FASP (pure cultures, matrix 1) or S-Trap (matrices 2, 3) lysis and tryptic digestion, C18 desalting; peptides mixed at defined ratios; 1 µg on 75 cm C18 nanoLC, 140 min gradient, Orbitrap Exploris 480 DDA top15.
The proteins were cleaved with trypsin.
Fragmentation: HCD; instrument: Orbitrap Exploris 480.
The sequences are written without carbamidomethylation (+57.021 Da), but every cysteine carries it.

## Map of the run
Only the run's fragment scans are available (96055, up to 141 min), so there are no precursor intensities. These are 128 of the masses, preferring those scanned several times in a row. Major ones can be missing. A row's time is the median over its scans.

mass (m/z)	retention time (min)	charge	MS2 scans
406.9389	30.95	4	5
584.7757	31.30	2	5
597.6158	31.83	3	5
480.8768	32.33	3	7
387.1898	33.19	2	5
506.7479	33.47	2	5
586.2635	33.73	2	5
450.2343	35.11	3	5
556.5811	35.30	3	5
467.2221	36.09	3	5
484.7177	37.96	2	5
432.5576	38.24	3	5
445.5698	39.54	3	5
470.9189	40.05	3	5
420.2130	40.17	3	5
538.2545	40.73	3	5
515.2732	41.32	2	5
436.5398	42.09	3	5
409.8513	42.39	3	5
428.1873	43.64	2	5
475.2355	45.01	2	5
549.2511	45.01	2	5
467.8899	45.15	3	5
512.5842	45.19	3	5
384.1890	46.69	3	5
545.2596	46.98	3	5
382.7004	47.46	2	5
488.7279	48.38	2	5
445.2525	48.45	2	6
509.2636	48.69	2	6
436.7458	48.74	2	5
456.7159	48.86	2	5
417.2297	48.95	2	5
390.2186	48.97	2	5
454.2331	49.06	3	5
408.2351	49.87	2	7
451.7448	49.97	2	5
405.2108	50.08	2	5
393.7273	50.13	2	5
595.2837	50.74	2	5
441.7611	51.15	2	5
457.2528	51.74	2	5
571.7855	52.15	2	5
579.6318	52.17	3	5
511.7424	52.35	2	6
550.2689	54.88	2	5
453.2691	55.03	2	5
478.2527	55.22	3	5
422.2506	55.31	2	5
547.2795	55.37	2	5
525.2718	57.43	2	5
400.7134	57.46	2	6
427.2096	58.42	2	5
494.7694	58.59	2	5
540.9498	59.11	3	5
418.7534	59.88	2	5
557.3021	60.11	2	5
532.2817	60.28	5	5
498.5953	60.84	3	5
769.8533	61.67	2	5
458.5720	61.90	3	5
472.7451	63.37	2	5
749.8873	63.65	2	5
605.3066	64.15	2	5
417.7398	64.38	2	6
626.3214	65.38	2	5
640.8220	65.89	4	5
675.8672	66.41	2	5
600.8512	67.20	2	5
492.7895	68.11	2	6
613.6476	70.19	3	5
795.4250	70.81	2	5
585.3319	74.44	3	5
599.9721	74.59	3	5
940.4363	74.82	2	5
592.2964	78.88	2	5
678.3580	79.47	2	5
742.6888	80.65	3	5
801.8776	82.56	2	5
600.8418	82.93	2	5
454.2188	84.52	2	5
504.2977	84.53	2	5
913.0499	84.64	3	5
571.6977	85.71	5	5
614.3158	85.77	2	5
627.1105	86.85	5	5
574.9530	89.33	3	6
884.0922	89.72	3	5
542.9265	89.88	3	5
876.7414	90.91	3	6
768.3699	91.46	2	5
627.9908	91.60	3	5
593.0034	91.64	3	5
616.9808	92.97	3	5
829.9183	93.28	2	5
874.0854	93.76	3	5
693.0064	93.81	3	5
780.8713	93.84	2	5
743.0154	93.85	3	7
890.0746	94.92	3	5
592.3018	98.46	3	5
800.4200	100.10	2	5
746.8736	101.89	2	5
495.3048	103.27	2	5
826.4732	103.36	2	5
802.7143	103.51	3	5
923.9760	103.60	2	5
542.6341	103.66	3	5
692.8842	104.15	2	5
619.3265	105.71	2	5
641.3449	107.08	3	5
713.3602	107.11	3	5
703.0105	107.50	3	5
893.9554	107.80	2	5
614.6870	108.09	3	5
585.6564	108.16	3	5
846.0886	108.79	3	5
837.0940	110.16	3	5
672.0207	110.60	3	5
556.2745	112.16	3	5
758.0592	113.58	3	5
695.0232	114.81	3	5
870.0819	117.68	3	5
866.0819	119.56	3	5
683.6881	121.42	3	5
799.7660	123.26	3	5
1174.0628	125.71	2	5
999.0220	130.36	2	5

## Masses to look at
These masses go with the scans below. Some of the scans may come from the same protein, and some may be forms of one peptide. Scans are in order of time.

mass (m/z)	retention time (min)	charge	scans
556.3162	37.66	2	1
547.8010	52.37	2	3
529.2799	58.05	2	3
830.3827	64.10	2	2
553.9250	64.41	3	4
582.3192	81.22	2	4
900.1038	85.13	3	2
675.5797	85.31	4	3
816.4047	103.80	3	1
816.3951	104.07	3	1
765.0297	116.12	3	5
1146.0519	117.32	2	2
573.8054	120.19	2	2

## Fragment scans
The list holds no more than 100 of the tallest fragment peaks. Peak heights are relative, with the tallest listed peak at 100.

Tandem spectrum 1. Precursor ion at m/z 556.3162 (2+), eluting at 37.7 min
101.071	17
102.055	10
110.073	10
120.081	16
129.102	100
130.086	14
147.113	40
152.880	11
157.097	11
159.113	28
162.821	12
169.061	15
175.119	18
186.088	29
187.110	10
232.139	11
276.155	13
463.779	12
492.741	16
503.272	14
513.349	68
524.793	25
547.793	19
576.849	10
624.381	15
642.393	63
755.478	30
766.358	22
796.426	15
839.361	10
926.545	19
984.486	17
Fragment assignments:
m/z 147.11: y1 +K
m/z 513.35: y4 +PLR
m/z 642.39: y5 +E
m/z 755.48: y6 +I
m/z 926.55: y8 +GN
m/z 463.78: y8++
m/z 186.09: b2 +AN
m/z 129.10: y1-H2O
m/z 130.09: y1-NH3
m/z 624.38: y5-H2O
m/z 169.06: b2-NH3
m/z 102.06: imm(E)
Match: ANGNIEPLRK (0.95)

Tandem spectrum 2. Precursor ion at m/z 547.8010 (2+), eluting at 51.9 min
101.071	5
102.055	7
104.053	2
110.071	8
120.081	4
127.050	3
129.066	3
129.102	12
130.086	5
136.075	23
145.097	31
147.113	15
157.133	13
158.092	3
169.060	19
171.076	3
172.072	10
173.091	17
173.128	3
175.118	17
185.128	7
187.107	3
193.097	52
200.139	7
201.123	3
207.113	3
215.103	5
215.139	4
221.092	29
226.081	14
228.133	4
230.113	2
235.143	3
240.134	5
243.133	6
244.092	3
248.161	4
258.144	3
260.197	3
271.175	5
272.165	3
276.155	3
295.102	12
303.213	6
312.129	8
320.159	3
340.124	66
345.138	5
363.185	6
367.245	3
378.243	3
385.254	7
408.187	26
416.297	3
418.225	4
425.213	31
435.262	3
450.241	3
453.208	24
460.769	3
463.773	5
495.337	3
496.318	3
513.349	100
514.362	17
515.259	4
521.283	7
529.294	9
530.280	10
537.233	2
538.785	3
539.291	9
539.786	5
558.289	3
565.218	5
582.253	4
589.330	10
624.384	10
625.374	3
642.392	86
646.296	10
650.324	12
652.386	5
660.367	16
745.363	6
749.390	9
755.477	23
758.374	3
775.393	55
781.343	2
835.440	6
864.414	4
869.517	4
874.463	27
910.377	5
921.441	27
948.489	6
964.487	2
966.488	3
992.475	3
Compared with scan 1, the neutral mass is about 17.03 Da lighter. Shared peaks include that scan's y1, y4, y5, y6 and y8++. Moved by the same mass: scan 1's b2 to 169.06.
Fragment assignments:
m/z 147.11: y1 +K
m/z 303.21: y2 +R
m/z 416.30: y3 +L
m/z 513.35: y4 +P
m/z 642.39: y5 +E
m/z 755.48: y6 +I
m/z 378.24: y6++
m/z 869.52: y7 +N
m/z 435.26: y7++
m/z 463.77: y8++ +G
m/z 169.06: b2 +AN(-nh3)
m/z 226.08: b3 +G
m/z 340.12: b4 +N
m/z 453.21: b5 +I
m/z 582.25: b6 +E
m/z 948.49: b9 +PLR
m/z 129.10: y1-H2O
m/z 130.09: y1-NH3
m/z 495.34: y4-H2O
m/z 496.32: y4-NH3
m/z 624.38: y5-H2O
m/z 565.22: b6-NH3
m/z 312.13: a4
m/z 425.21: a5
m/z 539.29: precursor-NH3++
m/z 367.25: int. PLR
m/z 102.06: imm(E)
Match: AN(-nh3)GNIEPLRK (0.75) / something unlisted (0.25)

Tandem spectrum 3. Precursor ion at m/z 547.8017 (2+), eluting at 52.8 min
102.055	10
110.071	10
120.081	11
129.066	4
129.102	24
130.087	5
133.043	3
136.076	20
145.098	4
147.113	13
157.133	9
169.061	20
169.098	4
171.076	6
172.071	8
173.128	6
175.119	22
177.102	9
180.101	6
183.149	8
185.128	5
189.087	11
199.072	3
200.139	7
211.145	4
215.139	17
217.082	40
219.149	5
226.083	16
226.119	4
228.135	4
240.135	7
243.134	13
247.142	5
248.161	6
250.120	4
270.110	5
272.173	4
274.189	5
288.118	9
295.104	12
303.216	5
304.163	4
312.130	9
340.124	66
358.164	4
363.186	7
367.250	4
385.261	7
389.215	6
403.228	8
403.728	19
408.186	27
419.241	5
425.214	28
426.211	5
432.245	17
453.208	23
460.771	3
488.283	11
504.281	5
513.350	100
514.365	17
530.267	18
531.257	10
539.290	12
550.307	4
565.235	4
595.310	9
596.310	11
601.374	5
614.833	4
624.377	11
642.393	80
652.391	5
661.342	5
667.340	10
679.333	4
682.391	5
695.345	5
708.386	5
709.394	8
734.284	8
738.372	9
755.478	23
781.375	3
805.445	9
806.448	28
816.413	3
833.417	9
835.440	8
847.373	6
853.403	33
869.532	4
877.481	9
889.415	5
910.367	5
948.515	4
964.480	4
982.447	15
Compared with scan 1, the neutral mass is about 17.03 Da lighter. Shared peaks include that scan's y1, y4, y5 and y6. Moved by the same mass: scan 1's b2 to 169.06.
Fragment assignments:
m/z 147.11: y1 +K
m/z 303.22: y2 +R
m/z 513.35: y4 +PL
m/z 642.39: y5 +E
m/z 755.48: y6 +I
m/z 169.06: b2 +AN(-nh3)
m/z 226.08: b3 +G
m/z 340.12: b4 +N
m/z 453.21: b5 +I
m/z 129.10: y1-H2O
m/z 130.09: y1-NH3
m/z 624.38: y5-H2O
m/z 312.13: a4
m/z 425.21: a5
m/z 539.29: precursor-NH3++
m/z 102.06: imm(E)
Match: AN(-nh3)GNIEPLRK (0.70) / something unlisted (0.30)

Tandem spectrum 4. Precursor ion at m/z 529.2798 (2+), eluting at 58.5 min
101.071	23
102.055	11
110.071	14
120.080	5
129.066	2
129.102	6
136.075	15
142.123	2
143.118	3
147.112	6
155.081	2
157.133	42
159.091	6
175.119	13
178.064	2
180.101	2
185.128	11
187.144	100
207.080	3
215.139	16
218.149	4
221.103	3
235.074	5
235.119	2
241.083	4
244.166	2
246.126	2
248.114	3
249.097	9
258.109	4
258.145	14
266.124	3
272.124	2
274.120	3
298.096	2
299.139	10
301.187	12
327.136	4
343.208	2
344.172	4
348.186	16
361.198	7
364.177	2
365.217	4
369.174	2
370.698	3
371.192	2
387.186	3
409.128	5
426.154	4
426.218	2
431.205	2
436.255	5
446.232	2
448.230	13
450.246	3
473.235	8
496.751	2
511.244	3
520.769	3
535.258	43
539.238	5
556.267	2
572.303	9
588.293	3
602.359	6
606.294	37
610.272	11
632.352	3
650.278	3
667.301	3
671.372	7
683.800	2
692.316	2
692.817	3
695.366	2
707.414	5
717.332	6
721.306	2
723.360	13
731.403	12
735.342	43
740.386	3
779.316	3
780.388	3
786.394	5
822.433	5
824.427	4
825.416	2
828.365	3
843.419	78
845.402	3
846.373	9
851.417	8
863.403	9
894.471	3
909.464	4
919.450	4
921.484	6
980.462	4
Fragment assignments:
m/z 147.11: y1 +K
m/z 244.17: y2 +P
m/z 301.19: y3 +G
m/z 473.24: y5 +GD
m/z 572.30: y6 +V
m/z 671.37: y7 +V
m/z 786.39: y8 +D
m/z 843.42: y9 +G
m/z 215.14: b2 +TI
m/z 387.19: b4 +GD
m/z 129.10: y1-H2O
m/z 825.42: y9-H2O
m/z 369.17: b4-H2O
m/z 187.14: a2
m/z 520.77: precursor-NH3++
m/z 272.12: int. GDV
m/z 371.19: int. GDVV
Match: TIGDVVGDGPK (0.99)
Likely also present: M(ox)SDTAVAFAK [z=2] - y2 218.15, b2 235.07, y3 365.22, y4 436.26, y8 822.43, y9 909.46

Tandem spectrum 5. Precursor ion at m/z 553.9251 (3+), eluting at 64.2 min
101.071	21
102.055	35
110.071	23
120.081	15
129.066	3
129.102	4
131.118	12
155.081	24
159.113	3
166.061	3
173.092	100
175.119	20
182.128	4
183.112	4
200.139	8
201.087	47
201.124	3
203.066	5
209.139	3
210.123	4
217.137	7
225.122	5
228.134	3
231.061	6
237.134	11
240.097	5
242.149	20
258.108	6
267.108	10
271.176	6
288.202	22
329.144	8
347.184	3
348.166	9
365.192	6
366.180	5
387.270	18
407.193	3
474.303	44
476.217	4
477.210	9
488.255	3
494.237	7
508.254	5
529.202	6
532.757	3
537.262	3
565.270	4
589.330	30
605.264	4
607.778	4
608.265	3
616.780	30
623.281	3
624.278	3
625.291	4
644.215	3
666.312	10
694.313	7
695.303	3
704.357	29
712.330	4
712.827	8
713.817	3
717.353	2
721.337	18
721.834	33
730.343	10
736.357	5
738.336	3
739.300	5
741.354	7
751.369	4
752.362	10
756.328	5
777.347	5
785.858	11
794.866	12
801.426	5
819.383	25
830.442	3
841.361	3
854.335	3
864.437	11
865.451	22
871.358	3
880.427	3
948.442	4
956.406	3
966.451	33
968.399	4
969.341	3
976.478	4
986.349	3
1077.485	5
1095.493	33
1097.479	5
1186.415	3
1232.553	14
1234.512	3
Fragment assignments:
m/z 175.12: y1 +R
m/z 288.20: y2 +L
m/z 387.27: y3 +V
m/z 474.30: y4 +S
m/z 589.33: y5 +D
m/z 704.36: y6 +D
m/z 819.38: y7 +D
m/z 966.45: y8 +F
m/z 1095.49: y9 +E
m/z 1232.55: y10 +H
m/z 616.78: y10++
m/z 666.31: y11++ +V
m/z 730.34: y12++ +Q
m/z 794.87: y13++ +E
m/z 201.09: b2 +AE
m/z 329.14: b3 +Q
m/z 565.27: b5 +VH
m/z 694.31: b6 +E
m/z 956.41: b8 +FD
m/z 271.18: y2-NH3
m/z 948.44: y8-H2O
m/z 1077.49: y9-H2O
m/z 607.78: y10-H2O++
m/z 608.27: y10-NH3++
m/z 721.34: y12-H2O++
m/z 721.83: y12-NH3++
m/z 785.86: y13-H2O++
m/z 173.09: a2
m/z 200.14: int. QV-CO
m/z 203.07: int. DS
m/z 209.14: int. VH-CO
m/z 228.13: int. QV
m/z 231.06: int. DD
m/z 237.13: int. VH
m/z 240.10: int. EQ-H2O
m/z 258.11: int. EQ
m/z 267.11: int. HE
m/z 365.19: int. QVH
m/z 494.24: int. EQVH
m/z 529.20: int. HEFD
m/z 101.07: imm(Q)
m/z 102.06: imm(E)
m/z 110.07: imm(H)
m/z 120.08: imm(F)
Match: AEQVHEFDDDSVLR (0.99)

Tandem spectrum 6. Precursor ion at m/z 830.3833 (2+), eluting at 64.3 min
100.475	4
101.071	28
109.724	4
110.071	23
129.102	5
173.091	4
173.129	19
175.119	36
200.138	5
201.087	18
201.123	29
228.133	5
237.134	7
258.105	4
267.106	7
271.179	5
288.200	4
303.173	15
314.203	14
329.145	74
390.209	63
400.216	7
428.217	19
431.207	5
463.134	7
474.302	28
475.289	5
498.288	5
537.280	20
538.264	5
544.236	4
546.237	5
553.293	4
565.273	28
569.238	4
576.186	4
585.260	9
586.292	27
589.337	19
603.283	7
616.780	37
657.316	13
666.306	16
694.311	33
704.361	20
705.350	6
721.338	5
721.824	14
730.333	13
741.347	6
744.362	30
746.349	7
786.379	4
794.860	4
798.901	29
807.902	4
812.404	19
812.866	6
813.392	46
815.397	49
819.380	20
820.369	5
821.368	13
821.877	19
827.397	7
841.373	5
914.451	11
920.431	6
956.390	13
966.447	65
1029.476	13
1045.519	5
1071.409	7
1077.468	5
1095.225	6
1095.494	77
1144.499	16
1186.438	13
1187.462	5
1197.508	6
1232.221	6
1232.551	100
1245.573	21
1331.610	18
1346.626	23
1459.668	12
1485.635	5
Same neutral mass as scan 5, in a different charge state and at about the same time. Recurring here: scan 5's y7, y8, y9, y10, y10++, y11++, y12++ and y13++.
Fragment assignments:
m/z 175.12: y1 +R
m/z 288.20: y2 +L
m/z 474.30: y4 +SV
m/z 589.34: y5 +D
m/z 704.36: y6 +D
m/z 819.38: y7 +D
m/z 966.45: y8 +F
m/z 1095.49: y9 +E
m/z 1232.55: y10 +H
m/z 616.78: y10++
m/z 1331.61: y11 +V
m/z 666.31: y11++
m/z 1459.67: y12 +Q
m/z 730.33: y12++
m/z 794.86: y13++ +E
m/z 201.09: b2 +AE
m/z 329.15: b3 +Q
m/z 428.22: b4 +V
m/z 565.27: b5 +H
m/z 694.31: b6 +E
m/z 841.37: b7 +F
m/z 1485.64: b13
m/z 271.18: y2-NH3
m/z 1077.47: y9-H2O
m/z 657.32: y11-H2O++
m/z 721.34: y12-H2O++
m/z 721.82: y12-NH3++
m/z 173.09: a2
m/z 400.22: a4
m/z 537.28: a5
m/z 821.37: precursor-H2O++
m/z 821.88: precursor-NH3++
m/z 200.14: int. QV-CO
m/z 228.13: int. QV
m/z 237.13: int. VH
m/z 267.11: int. HE
m/z 101.07: imm(Q)
m/z 110.07: imm(H)
Match: AEQVHEFDDDSVLR (0.99)
Likely also present: TVLTTDDVASAPADQR [z=2] - b2 201.12, y5 586.29, y7 744.36, b7 746.35, y8 815.40, y12 1245.57

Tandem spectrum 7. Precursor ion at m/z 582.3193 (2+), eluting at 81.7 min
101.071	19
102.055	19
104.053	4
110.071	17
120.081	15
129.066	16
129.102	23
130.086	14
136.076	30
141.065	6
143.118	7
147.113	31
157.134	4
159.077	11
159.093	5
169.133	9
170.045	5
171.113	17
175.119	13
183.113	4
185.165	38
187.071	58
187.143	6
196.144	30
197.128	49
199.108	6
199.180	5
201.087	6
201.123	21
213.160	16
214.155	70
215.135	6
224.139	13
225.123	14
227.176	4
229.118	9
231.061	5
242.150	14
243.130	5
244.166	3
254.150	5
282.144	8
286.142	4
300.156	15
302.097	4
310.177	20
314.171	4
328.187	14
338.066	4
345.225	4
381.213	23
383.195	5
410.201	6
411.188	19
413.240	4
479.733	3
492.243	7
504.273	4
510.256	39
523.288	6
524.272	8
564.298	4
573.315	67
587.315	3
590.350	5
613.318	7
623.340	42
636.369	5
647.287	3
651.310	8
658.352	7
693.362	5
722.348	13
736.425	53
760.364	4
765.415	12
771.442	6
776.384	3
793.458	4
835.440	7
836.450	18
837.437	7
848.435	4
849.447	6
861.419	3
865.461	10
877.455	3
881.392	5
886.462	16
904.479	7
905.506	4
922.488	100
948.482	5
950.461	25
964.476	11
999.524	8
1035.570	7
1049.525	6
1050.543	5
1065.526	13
Fragment assignments:
m/z 147.11: y1 +K
m/z 310.18: y2 +Y
m/z 381.21: y3 +A
m/z 510.26: y4 +E
m/z 623.34: y5 +I
m/z 736.43: y6 +L
m/z 865.46: y7 +E
m/z 922.49: y8 +G
m/z 1035.57: y9 +I
m/z 242.15: b2 +QI
m/z 129.10: y1-H2O
m/z 130.09: y1-NH3
m/z 492.24: y4-H2O
m/z 848.44: y7-NH3
m/z 904.48: y8-H2O
m/z 224.14: b2-H2O
m/z 225.12: b2-NH3
m/z 282.14: b3-NH3
m/z 410.20: b4-H2O
m/z 411.19: b4-NH3
m/z 523.29: b5-H2O
m/z 524.27: b5-NH3
m/z 636.37: b6-H2O
m/z 765.42: b7-H2O
m/z 836.45: b8-H2O
m/z 837.44: b8-NH3
m/z 999.52: b9-H2O
m/z 101.07: a1
m/z 214.16: a2
m/z 573.32: precursor-H2O++
m/z 143.12: int. IG-CO
m/z 159.08: int. GE-CO
m/z 171.11: int. IG
m/z 187.07: int. GE
m/z 199.18: int. LI-CO
m/z 201.09: int. EA
m/z 227.18: int. LI
m/z 300.16: int. IGE
m/z 314.17: int. IEA
m/z 413.24: int. IGEL
m/z 102.06: imm(E)
m/z 136.08: imm(Y)
Match: QIGELIEAYK (0.99)

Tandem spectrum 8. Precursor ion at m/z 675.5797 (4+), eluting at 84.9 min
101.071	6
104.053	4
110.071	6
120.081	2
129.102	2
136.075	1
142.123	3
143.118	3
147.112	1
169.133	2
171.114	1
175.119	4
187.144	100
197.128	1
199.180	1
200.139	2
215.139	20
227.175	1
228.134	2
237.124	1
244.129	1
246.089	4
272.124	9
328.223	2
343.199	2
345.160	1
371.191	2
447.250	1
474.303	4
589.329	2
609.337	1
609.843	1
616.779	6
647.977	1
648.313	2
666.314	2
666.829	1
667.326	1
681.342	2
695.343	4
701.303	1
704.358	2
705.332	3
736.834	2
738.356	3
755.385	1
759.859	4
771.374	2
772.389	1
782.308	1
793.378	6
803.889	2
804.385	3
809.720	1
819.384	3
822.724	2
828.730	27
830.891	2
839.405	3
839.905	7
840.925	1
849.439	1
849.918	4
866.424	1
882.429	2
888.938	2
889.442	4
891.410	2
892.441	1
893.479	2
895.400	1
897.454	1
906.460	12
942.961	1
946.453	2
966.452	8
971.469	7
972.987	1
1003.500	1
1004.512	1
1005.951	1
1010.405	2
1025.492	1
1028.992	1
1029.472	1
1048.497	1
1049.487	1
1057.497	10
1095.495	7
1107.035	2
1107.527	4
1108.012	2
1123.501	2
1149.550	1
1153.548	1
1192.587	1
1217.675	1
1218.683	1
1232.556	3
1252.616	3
Fragment assignments:
m/z 175.12: y1 +R
m/z 474.30: y4 +SVL
m/z 589.33: y5 +D
m/z 704.36: y6 +D
m/z 819.38: y7 +D
m/z 966.45: y8 +F
m/z 1095.50: y9 +E
m/z 1232.56: y10 +H
m/z 616.78: y10++
m/z 666.31: y11++ +V
m/z 942.96: y16++
m/z 971.47: y17++ +G
m/z 647.98: y17+++
m/z 1028.99: y18++ +D
m/z 1057.50: y19++ +G
m/z 705.33: y19+++
m/z 1107.04: y20++ +V
m/z 738.36: y20+++
m/z 771.37: y21+++ +V
m/z 809.72: y22+++ +D
m/z 828.73: y23+++ +G
m/z 866.42: y24+++ +I
m/z 215.14: b2 +TI
m/z 804.39: b23+++
m/z 1048.50: y19-H2O++
m/z 197.13: b2-H2O
m/z 187.14: a2
m/z 143.12: int. IG-CO
m/z 171.11: int. IG
m/z 200.14: int. KA
m/z 228.13: int. QV
m/z 272.12: int. GDV
m/z 371.19: int. GDVV
m/z 101.07: imm(Q)
m/z 110.07: imm(H)
m/z 120.08: imm(F)
m/z 648.31: y17+++ 13C
m/z 1107.53: y20++ 13C
Match: TIGDVVGDGPKAEQVHEFDDDSVLR with an M+1 precursor (0.99)

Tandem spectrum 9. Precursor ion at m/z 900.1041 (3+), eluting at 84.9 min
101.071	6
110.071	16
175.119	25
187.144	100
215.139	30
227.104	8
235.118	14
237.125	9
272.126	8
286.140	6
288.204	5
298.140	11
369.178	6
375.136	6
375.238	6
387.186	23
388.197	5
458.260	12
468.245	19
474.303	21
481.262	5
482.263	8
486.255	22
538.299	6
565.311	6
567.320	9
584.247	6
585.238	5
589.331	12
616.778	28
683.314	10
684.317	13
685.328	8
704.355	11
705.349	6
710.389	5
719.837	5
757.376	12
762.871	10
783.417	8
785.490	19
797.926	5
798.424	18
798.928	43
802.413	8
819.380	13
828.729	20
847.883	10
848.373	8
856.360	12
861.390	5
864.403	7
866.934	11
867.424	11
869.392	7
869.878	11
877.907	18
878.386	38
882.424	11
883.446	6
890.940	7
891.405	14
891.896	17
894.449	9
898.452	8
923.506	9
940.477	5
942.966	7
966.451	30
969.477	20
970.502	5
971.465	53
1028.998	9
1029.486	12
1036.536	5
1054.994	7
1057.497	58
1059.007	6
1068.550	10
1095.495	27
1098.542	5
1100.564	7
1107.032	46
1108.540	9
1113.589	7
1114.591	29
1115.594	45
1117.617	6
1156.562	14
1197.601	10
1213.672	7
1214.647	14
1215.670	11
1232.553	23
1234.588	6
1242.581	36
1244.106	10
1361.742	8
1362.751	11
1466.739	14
Against scan 5, the neutral mass is about 1038.54 Da heavier. The peaks in common include that scan's y4, y5, y6, y7, y8, y9, y10 and y10++.
Fragment assignments:
m/z 175.12: y1 +R
m/z 288.20: y2 +L
m/z 474.30: y4 +SV
m/z 589.33: y5 +D
m/z 704.36: y6 +D
m/z 819.38: y7 +D
m/z 966.45: y8 +F
m/z 1095.50: y9 +E
m/z 1232.55: y10 +H
m/z 616.78: y10++
m/z 894.45: y15++
m/z 942.97: y16++ +P
m/z 971.47: y17++ +G
m/z 1029.00: y18++ +D
m/z 1057.50: y19++ +G
m/z 1107.03: y20++ +V
m/z 1156.56: y21++ +V
m/z 1242.58: y23++ +GD
m/z 828.73: y23+++
m/z 215.14: b2 +TI
m/z 387.19: b4 +GD
m/z 486.26: b5 +V
m/z 757.38: b8 +VGD
m/z 1466.74: b15
m/z 802.41: b16++ +H
m/z 866.93: b17++ +E
m/z 940.48: b18++ +F
m/z 369.18: b4-H2O
m/z 468.25: b5-H2O
m/z 567.32: b6-H2O
m/z 187.14: a2
m/z 458.26: a5
m/z 272.13: int. GDV
m/z 286.14: int. IGD
m/z 101.07: imm(Q)
m/z 110.07: imm(H)
Match: TIGDVVGDGPKAEQVHEFDDDSVLR (0.99)

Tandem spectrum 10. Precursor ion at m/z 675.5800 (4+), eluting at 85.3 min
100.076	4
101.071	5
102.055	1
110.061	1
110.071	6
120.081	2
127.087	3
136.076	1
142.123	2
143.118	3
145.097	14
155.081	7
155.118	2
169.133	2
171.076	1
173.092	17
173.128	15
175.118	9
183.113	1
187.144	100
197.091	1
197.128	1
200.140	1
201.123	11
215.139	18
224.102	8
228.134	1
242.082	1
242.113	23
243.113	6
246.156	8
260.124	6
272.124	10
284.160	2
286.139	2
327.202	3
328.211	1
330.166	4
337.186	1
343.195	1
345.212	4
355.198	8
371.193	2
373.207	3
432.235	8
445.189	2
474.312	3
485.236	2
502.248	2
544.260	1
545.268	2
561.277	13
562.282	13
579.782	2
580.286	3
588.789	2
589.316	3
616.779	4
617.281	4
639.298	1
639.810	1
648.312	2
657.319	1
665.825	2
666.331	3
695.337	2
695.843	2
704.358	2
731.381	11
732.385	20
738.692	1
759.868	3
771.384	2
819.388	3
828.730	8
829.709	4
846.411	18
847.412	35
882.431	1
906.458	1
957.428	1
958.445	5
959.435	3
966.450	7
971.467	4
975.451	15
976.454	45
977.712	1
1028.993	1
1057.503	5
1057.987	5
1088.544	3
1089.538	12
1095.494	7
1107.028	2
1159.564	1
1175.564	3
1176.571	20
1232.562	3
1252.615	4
Fragment assignments:
m/z 175.12: y1 +R
m/z 474.31: y4 +SVL
m/z 704.36: y6 +DD
m/z 819.39: y7 +D
m/z 966.45: y8 +F
m/z 1095.49: y9 +E
m/z 1232.56: y10 +H
m/z 616.78: y10++
m/z 971.47: y17++
m/z 1028.99: y18++ +D
m/z 1057.50: y19++ +G
m/z 1107.03: y20++ +V
m/z 771.38: y21+++ +V
m/z 828.73: y23+++ +GD
m/z 215.14: b2 +TI
m/z 657.32: y11-H2O++
m/z 197.13: b2-H2O
m/z 187.14: a2
m/z 272.12: int. GDV
m/z 286.14: int. IGD
m/z 371.19: int. GDVV
m/z 101.07: imm(Q)
m/z 102.06: imm(E)
m/z 110.07: imm(H)
m/z 120.08: imm(F)
m/z 617.28: y10++ 13C
Match: TIGDVVGDGPKAEQVHEFDDDSVLR with an M+1 precursor (0.99)

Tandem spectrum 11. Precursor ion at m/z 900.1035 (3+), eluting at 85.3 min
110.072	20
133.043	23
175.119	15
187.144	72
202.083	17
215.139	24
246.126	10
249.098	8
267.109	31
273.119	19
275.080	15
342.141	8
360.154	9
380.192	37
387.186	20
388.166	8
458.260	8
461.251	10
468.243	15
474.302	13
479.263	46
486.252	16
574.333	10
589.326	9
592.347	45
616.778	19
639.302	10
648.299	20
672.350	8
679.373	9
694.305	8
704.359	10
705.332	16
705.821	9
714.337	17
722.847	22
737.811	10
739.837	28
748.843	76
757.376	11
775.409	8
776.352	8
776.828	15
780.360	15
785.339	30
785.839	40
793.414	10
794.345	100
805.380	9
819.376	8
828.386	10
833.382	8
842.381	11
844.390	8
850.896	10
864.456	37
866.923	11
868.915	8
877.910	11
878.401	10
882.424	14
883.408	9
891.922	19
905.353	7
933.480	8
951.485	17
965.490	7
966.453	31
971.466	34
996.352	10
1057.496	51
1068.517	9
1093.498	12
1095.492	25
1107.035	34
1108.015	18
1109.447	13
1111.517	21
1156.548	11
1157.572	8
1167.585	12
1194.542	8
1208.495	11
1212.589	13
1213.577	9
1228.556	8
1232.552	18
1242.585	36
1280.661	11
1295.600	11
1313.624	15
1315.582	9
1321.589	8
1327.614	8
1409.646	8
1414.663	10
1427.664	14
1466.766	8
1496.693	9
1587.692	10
Same precursor as scan 9 and at about the same time. The peaks in common include scan 9's y9, y10, y10++, y17++, y19++, y20++, y21++ and y23++.
Fragment assignments:
m/z 175.12: y1 +R
m/z 474.30: y4 +SVL
m/z 589.33: y5 +D
m/z 704.36: y6 +D
m/z 819.38: y7 +D
m/z 966.45: y8 +F
m/z 1095.49: y9 +E
m/z 1232.55: y10 +H
m/z 616.78: y10++
m/z 971.47: y17++
m/z 1057.50: y19++ +GD
m/z 1107.04: y20++ +V
m/z 1156.55: y21++ +V
m/z 1242.59: y23++ +GD
m/z 215.14: b2 +TI
m/z 387.19: b4 +GD
m/z 486.25: b5 +V
m/z 757.38: b8 +VGD
m/z 1466.77: b15
m/z 866.92: b17++ +HE
m/z 1313.62: y11-H2O
m/z 468.24: b5-H2O
m/z 793.41: b16-H2O++
m/z 187.14: a2
m/z 458.26: a5
m/z 110.07: imm(H)
Match: TIGDVVGDGPKAEQVHEFDDDSVLR (0.99)

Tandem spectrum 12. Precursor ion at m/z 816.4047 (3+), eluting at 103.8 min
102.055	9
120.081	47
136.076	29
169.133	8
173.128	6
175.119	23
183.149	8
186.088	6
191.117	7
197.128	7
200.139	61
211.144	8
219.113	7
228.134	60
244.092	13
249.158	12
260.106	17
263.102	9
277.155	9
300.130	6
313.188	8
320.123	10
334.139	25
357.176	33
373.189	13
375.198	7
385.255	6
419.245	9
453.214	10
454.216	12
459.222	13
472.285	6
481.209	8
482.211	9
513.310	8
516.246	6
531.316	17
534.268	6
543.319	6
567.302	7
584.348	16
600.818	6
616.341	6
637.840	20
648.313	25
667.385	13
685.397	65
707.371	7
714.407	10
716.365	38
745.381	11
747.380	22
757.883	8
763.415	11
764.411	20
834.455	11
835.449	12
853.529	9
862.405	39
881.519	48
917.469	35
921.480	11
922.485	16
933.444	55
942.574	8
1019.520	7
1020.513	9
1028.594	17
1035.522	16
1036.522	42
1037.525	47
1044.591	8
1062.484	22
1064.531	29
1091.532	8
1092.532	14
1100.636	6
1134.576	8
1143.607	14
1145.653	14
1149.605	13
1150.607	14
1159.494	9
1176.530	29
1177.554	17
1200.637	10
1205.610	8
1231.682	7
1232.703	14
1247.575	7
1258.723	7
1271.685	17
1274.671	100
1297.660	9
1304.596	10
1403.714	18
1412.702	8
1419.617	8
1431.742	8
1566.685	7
Fragment assignments:
m/z 175.12: y1 +R
m/z 419.25: y3 +ML
m/z 534.27: y4 +D
m/z 648.31: y5 +N
m/z 747.38: y6 +V
m/z 862.41: y7 +D
m/z 933.44: y8 +A
m/z 1062.48: y9 +E
m/z 1176.53: y10 +N
m/z 1247.58: y11 +A
m/z 1304.60: y12 +G
m/z 1419.62: y13 +D
m/z 1566.69: y14 +F
m/z 513.31: b5
m/z 584.35: b6 +A
m/z 685.40: b7 +T
m/z 881.52: b9 +PV
m/z 1028.59: b10 +F
m/z 1143.61: b11 +D
m/z 1200.64: b12 +G
m/z 600.82: b12++
m/z 1271.69: b13 +A
m/z 757.88: b15++ +NE
m/z 1159.49: y10-NH3
m/z 667.39: b7-H2O
m/z 853.53: a9
m/z 244.09: int. DGA
m/z 320.12: int. FDG
m/z 459.22: int. PVFD
m/z 516.25: int. PVFDG
m/z 102.06: imm(E)
m/z 120.08: imm(F)
Match: RGVSIATPVFDGANEADVNDMLR (0.99)
Likely also present: FADFINSAGYASPIR [z=2] - b2 219.11, b3 334.14, y3 385.26, y4 472.29, b4 481.21, y9 921.48, y10 1035.52

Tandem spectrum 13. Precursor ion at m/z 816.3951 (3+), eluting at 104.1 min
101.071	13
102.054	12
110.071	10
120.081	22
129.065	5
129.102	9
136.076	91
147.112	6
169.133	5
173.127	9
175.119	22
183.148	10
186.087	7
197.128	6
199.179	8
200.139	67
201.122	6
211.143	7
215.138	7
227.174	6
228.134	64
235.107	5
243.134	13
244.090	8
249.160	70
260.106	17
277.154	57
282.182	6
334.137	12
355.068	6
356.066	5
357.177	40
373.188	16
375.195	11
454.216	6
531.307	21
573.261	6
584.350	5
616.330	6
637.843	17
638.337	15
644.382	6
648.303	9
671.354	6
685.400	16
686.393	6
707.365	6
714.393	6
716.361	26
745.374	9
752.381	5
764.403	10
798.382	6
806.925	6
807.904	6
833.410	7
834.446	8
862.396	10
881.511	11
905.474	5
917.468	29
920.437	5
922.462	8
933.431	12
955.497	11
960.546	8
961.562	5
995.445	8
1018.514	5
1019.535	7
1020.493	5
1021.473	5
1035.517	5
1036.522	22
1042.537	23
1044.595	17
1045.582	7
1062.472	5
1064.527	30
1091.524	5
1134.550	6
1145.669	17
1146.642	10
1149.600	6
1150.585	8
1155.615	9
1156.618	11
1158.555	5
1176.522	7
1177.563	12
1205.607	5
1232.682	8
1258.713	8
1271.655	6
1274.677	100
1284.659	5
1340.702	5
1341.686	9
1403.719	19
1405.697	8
The same precursor as scan 12 and at about the same time. Shared peaks include that scan's b7, b9, y1, y5, y7, y8, y9 and y10.
Fragment assignments:
m/z 175.12: y1 +R
m/z 648.30: y5
m/z 862.40: y7 +DV
m/z 933.43: y8 +A
m/z 1062.47: y9 +E
m/z 1176.52: y10 +N
m/z 584.35: b6
m/z 685.40: b7 +T
m/z 881.51: b9 +PV
m/z 1271.66: b13
m/z 102.05: imm(E)
m/z 120.08: imm(F)
Match: RGVSIATPVFDGANEADVNDMLR (0.90)

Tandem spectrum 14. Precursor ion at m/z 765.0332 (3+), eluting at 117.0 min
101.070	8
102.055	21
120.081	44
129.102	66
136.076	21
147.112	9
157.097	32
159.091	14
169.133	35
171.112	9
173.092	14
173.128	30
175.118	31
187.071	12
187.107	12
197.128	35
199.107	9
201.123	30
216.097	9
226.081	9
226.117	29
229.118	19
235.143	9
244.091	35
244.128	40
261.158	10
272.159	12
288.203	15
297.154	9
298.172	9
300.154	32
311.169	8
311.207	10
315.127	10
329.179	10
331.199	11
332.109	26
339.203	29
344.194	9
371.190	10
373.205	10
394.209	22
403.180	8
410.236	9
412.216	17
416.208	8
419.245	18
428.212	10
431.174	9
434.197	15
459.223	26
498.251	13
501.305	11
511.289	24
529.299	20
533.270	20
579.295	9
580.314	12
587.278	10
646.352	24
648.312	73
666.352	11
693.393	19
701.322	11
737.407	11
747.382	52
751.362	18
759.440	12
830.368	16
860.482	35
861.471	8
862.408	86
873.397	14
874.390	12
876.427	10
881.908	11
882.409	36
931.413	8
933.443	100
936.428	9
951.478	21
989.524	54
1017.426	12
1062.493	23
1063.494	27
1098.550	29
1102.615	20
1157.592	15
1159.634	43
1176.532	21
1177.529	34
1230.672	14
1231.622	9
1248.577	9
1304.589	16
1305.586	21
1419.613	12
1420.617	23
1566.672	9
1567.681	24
Fragment assignments:
m/z 175.12: y1 +R
m/z 288.20: y2 +L
m/z 419.25: y3 +M
m/z 648.31: y5 +ND
m/z 747.38: y6 +V
m/z 862.41: y7 +D
m/z 933.44: y8 +A
m/z 1062.49: y9 +E
m/z 1176.53: y10 +N
m/z 1304.59: y12 +GA
m/z 1419.61: y13 +D
m/z 1566.67: y14 +F
m/z 881.91: y16++ +PV
m/z 157.10: b2 +GV
m/z 244.13: b3 +S
m/z 529.30: b6 +IAT
m/z 873.40: y16-NH3++
m/z 226.12: b3-H2O
m/z 339.20: b4-H2O
m/z 410.24: b5-H2O
m/z 511.29: b6-H2O
m/z 129.10: a2
m/z 501.31: a6
m/z 244.09: int. DGA
m/z 272.16: int. SIA
m/z 315.13: int. ANE
m/z 344.19: int. PVF
m/z 373.21: int. SIAT
m/z 459.22: int. PVFD
m/z 102.06: imm(E)
m/z 120.08: imm(F)
m/z 882.41: y16++ 13C
m/z 1063.49: y9 13C
m/z 1177.53: y10 13C
m/z 1305.59: y12 13C
m/z 1420.62: y13 13C
m/z 1567.68: y14 13C
Match: GVSIATPVFDGANEADVNDMLR with an M+2 precursor (0.75) / GVSIATPVFDGAN(deam)EADVNDMLR with an M+1 precursor (0.15)
The extra dalton could be deamidation or an isotope peak.

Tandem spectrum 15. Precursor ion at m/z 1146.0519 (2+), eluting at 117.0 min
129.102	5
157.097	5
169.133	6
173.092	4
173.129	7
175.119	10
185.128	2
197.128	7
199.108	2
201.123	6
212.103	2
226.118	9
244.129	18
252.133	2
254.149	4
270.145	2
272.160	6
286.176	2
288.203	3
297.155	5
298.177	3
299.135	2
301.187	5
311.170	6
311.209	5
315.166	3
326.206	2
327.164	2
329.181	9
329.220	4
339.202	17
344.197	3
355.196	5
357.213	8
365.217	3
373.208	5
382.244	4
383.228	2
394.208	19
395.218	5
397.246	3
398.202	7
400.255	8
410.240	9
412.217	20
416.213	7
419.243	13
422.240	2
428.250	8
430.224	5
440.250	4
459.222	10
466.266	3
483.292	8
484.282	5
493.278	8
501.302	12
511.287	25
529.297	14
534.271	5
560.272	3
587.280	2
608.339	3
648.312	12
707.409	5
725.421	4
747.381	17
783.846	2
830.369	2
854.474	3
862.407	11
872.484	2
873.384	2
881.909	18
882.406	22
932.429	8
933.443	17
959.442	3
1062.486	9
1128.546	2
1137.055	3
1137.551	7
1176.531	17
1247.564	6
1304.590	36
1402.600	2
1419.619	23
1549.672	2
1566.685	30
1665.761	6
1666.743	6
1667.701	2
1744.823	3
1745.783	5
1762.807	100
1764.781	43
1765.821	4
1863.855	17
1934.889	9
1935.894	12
Against scan 13, this peptide measures about 156.07 Da lighter. Shared peaks include scan 13's y1, y5, y7, y8, y9 and y10. Moved by the same mass: scan 13's b9 to 725.42 (b8 here).
Fragment assignments:
m/z 175.12: y1 +R
m/z 288.20: y2 +L
m/z 419.24: y3 +M
m/z 534.27: y4 +D
m/z 648.31: y5 +N
m/z 747.38: y6 +V
m/z 862.41: y7 +D
m/z 933.44: y8 +A
m/z 1062.49: y9 +E
m/z 1176.53: y10 +N
m/z 1247.56: y11 +A
m/z 1304.59: y12 +G
m/z 1419.62: y13 +D
m/z 1566.69: y14 +F
m/z 783.85: y14++
m/z 1665.76: y15 +V
m/z 1762.81: y16 +P
m/z 881.91: y16++
m/z 1863.86: y17 +T
m/z 932.43: y17++
m/z 1934.89: y18 +A
m/z 157.10: b2 +GV
m/z 244.13: b3 +S
m/z 357.21: b4 +I
m/z 428.25: b5 +A
m/z 529.30: b6 +T
m/z 725.42: b8 +PV
m/z 872.48: b9 +F
m/z 1402.60: y13-NH3
m/z 1745.78: y16-NH3
m/z 873.38: y16-NH3++
m/z 959.44: y18-NH3++
m/z 226.12: b3-H2O
m/z 339.20: b4-H2O
m/z 410.24: b5-H2O
m/z 511.29: b6-H2O
m/z 608.34: b7-H2O
m/z 707.41: b8-H2O
m/z 854.47: b9-H2O
m/z 129.10: a2
m/z 329.22: a4
m/z 400.26: a5
m/z 501.30: a6
m/z 1137.06: precursor-H2O++
m/z 169.13: int. PV-CO
m/z 173.09: int. AT
m/z 173.13: int. SI-CO
m/z 185.13: int. IA
m/z 197.13: int. PV
m/z 199.11: int. TP
m/z 201.12: int. SI
m/z 252.13: int. ATP-H2O
m/z 254.15: int. SIA-H2O
m/z 270.15: int. ATP
m/z 272.16: int. SIA
m/z 286.18: int. IAT
m/z 298.18: int. TPV
m/z 344.20: int. PVF
m/z 373.21: int. SIAT
m/z 383.23: int. IATP
m/z 459.22: int. PVFD
m/z 587.28: int. PVFDGA
m/z 882.41: y16++ 13C
m/z 1137.55: precursor-H2O++ 13C
m/z 1935.89: y18 13C
Match: GVSIATPVFDGANEADVNDMLR (0.99)

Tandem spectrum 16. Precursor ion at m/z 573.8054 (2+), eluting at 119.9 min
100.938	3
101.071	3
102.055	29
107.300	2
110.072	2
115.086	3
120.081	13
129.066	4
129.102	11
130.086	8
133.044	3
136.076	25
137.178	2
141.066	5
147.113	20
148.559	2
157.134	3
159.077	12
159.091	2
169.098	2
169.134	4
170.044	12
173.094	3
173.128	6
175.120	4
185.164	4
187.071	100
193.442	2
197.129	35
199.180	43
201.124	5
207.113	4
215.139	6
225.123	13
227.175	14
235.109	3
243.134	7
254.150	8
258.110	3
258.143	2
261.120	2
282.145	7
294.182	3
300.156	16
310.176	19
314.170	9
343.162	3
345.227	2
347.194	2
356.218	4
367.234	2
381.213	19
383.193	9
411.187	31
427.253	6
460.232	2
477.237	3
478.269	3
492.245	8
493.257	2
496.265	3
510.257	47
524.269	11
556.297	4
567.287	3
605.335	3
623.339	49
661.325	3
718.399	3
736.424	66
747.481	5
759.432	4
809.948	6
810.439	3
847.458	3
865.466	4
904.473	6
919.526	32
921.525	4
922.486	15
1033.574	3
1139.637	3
Compared with scan 7, this peptide measures about 17.03 Da lighter. The peaks in common include scan 7's y1, y2, y3, y4, y5, y6, y7 and y8. Moved by the same mass: that scan's b2 to 225.12.
Fragment assignments:
m/z 147.11: y1 +K
m/z 310.18: y2 +Y
m/z 381.21: y3 +A
m/z 510.26: y4 +E
m/z 623.34: y5 +I
m/z 736.42: y6 +L
m/z 865.47: y7 +E
m/z 922.49: y8 +G
m/z 225.12: b2 +(pyro)-QI
m/z 282.15: b3 +G
m/z 411.19: b4 +E
m/z 524.27: b5 +L
m/z 129.10: y1-H2O
m/z 130.09: y1-NH3
m/z 492.25: y4-H2O
m/z 605.34: y5-H2O
m/z 847.46: y7-H2O
m/z 904.47: y8-H2O
m/z 207.11: b2-H2O
m/z 197.13: a2
m/z 254.15: a3
m/z 383.19: a4
m/z 159.08: int. GE-CO
m/z 187.07: int. GE
m/z 199.18: int. LI-CO
m/z 215.14: int. EL-CO
m/z 227.18: int. LI
m/z 235.11: int. AY
m/z 243.13: int. EL
m/z 300.16: int. IGE
m/z 314.17: int. IEA
m/z 356.22: int. ELI
m/z 427.25: int. LIEA
m/z 477.24: int. IEAY
m/z 101.07: imm(Q)
m/z 102.06: imm(E)
m/z 136.08: imm(Y)
Match: (pyro)-QIGELIEAYK (0.99)

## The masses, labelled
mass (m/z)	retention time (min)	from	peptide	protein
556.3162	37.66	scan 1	ANGNIEPLRK	rpoB
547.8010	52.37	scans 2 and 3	AN(-nh3)GNIEPLRK (uncertain)	rpoB, if the peptide is right
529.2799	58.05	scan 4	TIGDVVGDGPK	rpoB
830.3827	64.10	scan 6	AEQVHEFDDDSVLR	rpoB
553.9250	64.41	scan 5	AEQVHEFDDDSVLR	rpoB
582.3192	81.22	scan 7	QIGELIEAYK	rpoB
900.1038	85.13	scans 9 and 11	TIGDVVGDGPKAEQVHEFDDDSVLR	rpoB
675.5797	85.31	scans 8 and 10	TIGDVVGDGPKAEQVHEFDDDSVLR with an M+1 precursor	rpoB
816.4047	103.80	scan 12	RGVSIATPVFDGANEADVNDMLR	rpoB
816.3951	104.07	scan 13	RGVSIATPVFDGANEADVNDMLR	rpoB
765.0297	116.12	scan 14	GVSIATPVFDGANEADVNDMLR with an M+2 precursor (uncertain)	rpoB
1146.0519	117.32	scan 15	GVSIATPVFDGANEADVNDMLR	rpoB
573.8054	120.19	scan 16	(pyro)-QIGELIEAYK	rpoB

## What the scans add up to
- Scans 1, 4, 5, 6, 7, 8, 9, 10, 11, 12, 13, 14, 15 and 16: 7 peptides of DNA-directed RNA polymerase subunit beta (rpoB, Q1MIE9, Rhizobium johnstonii). These scans cover residues 1149-1193 and 1200-1222 of its 1379 residues. Scans 2 and 3 may belong here too.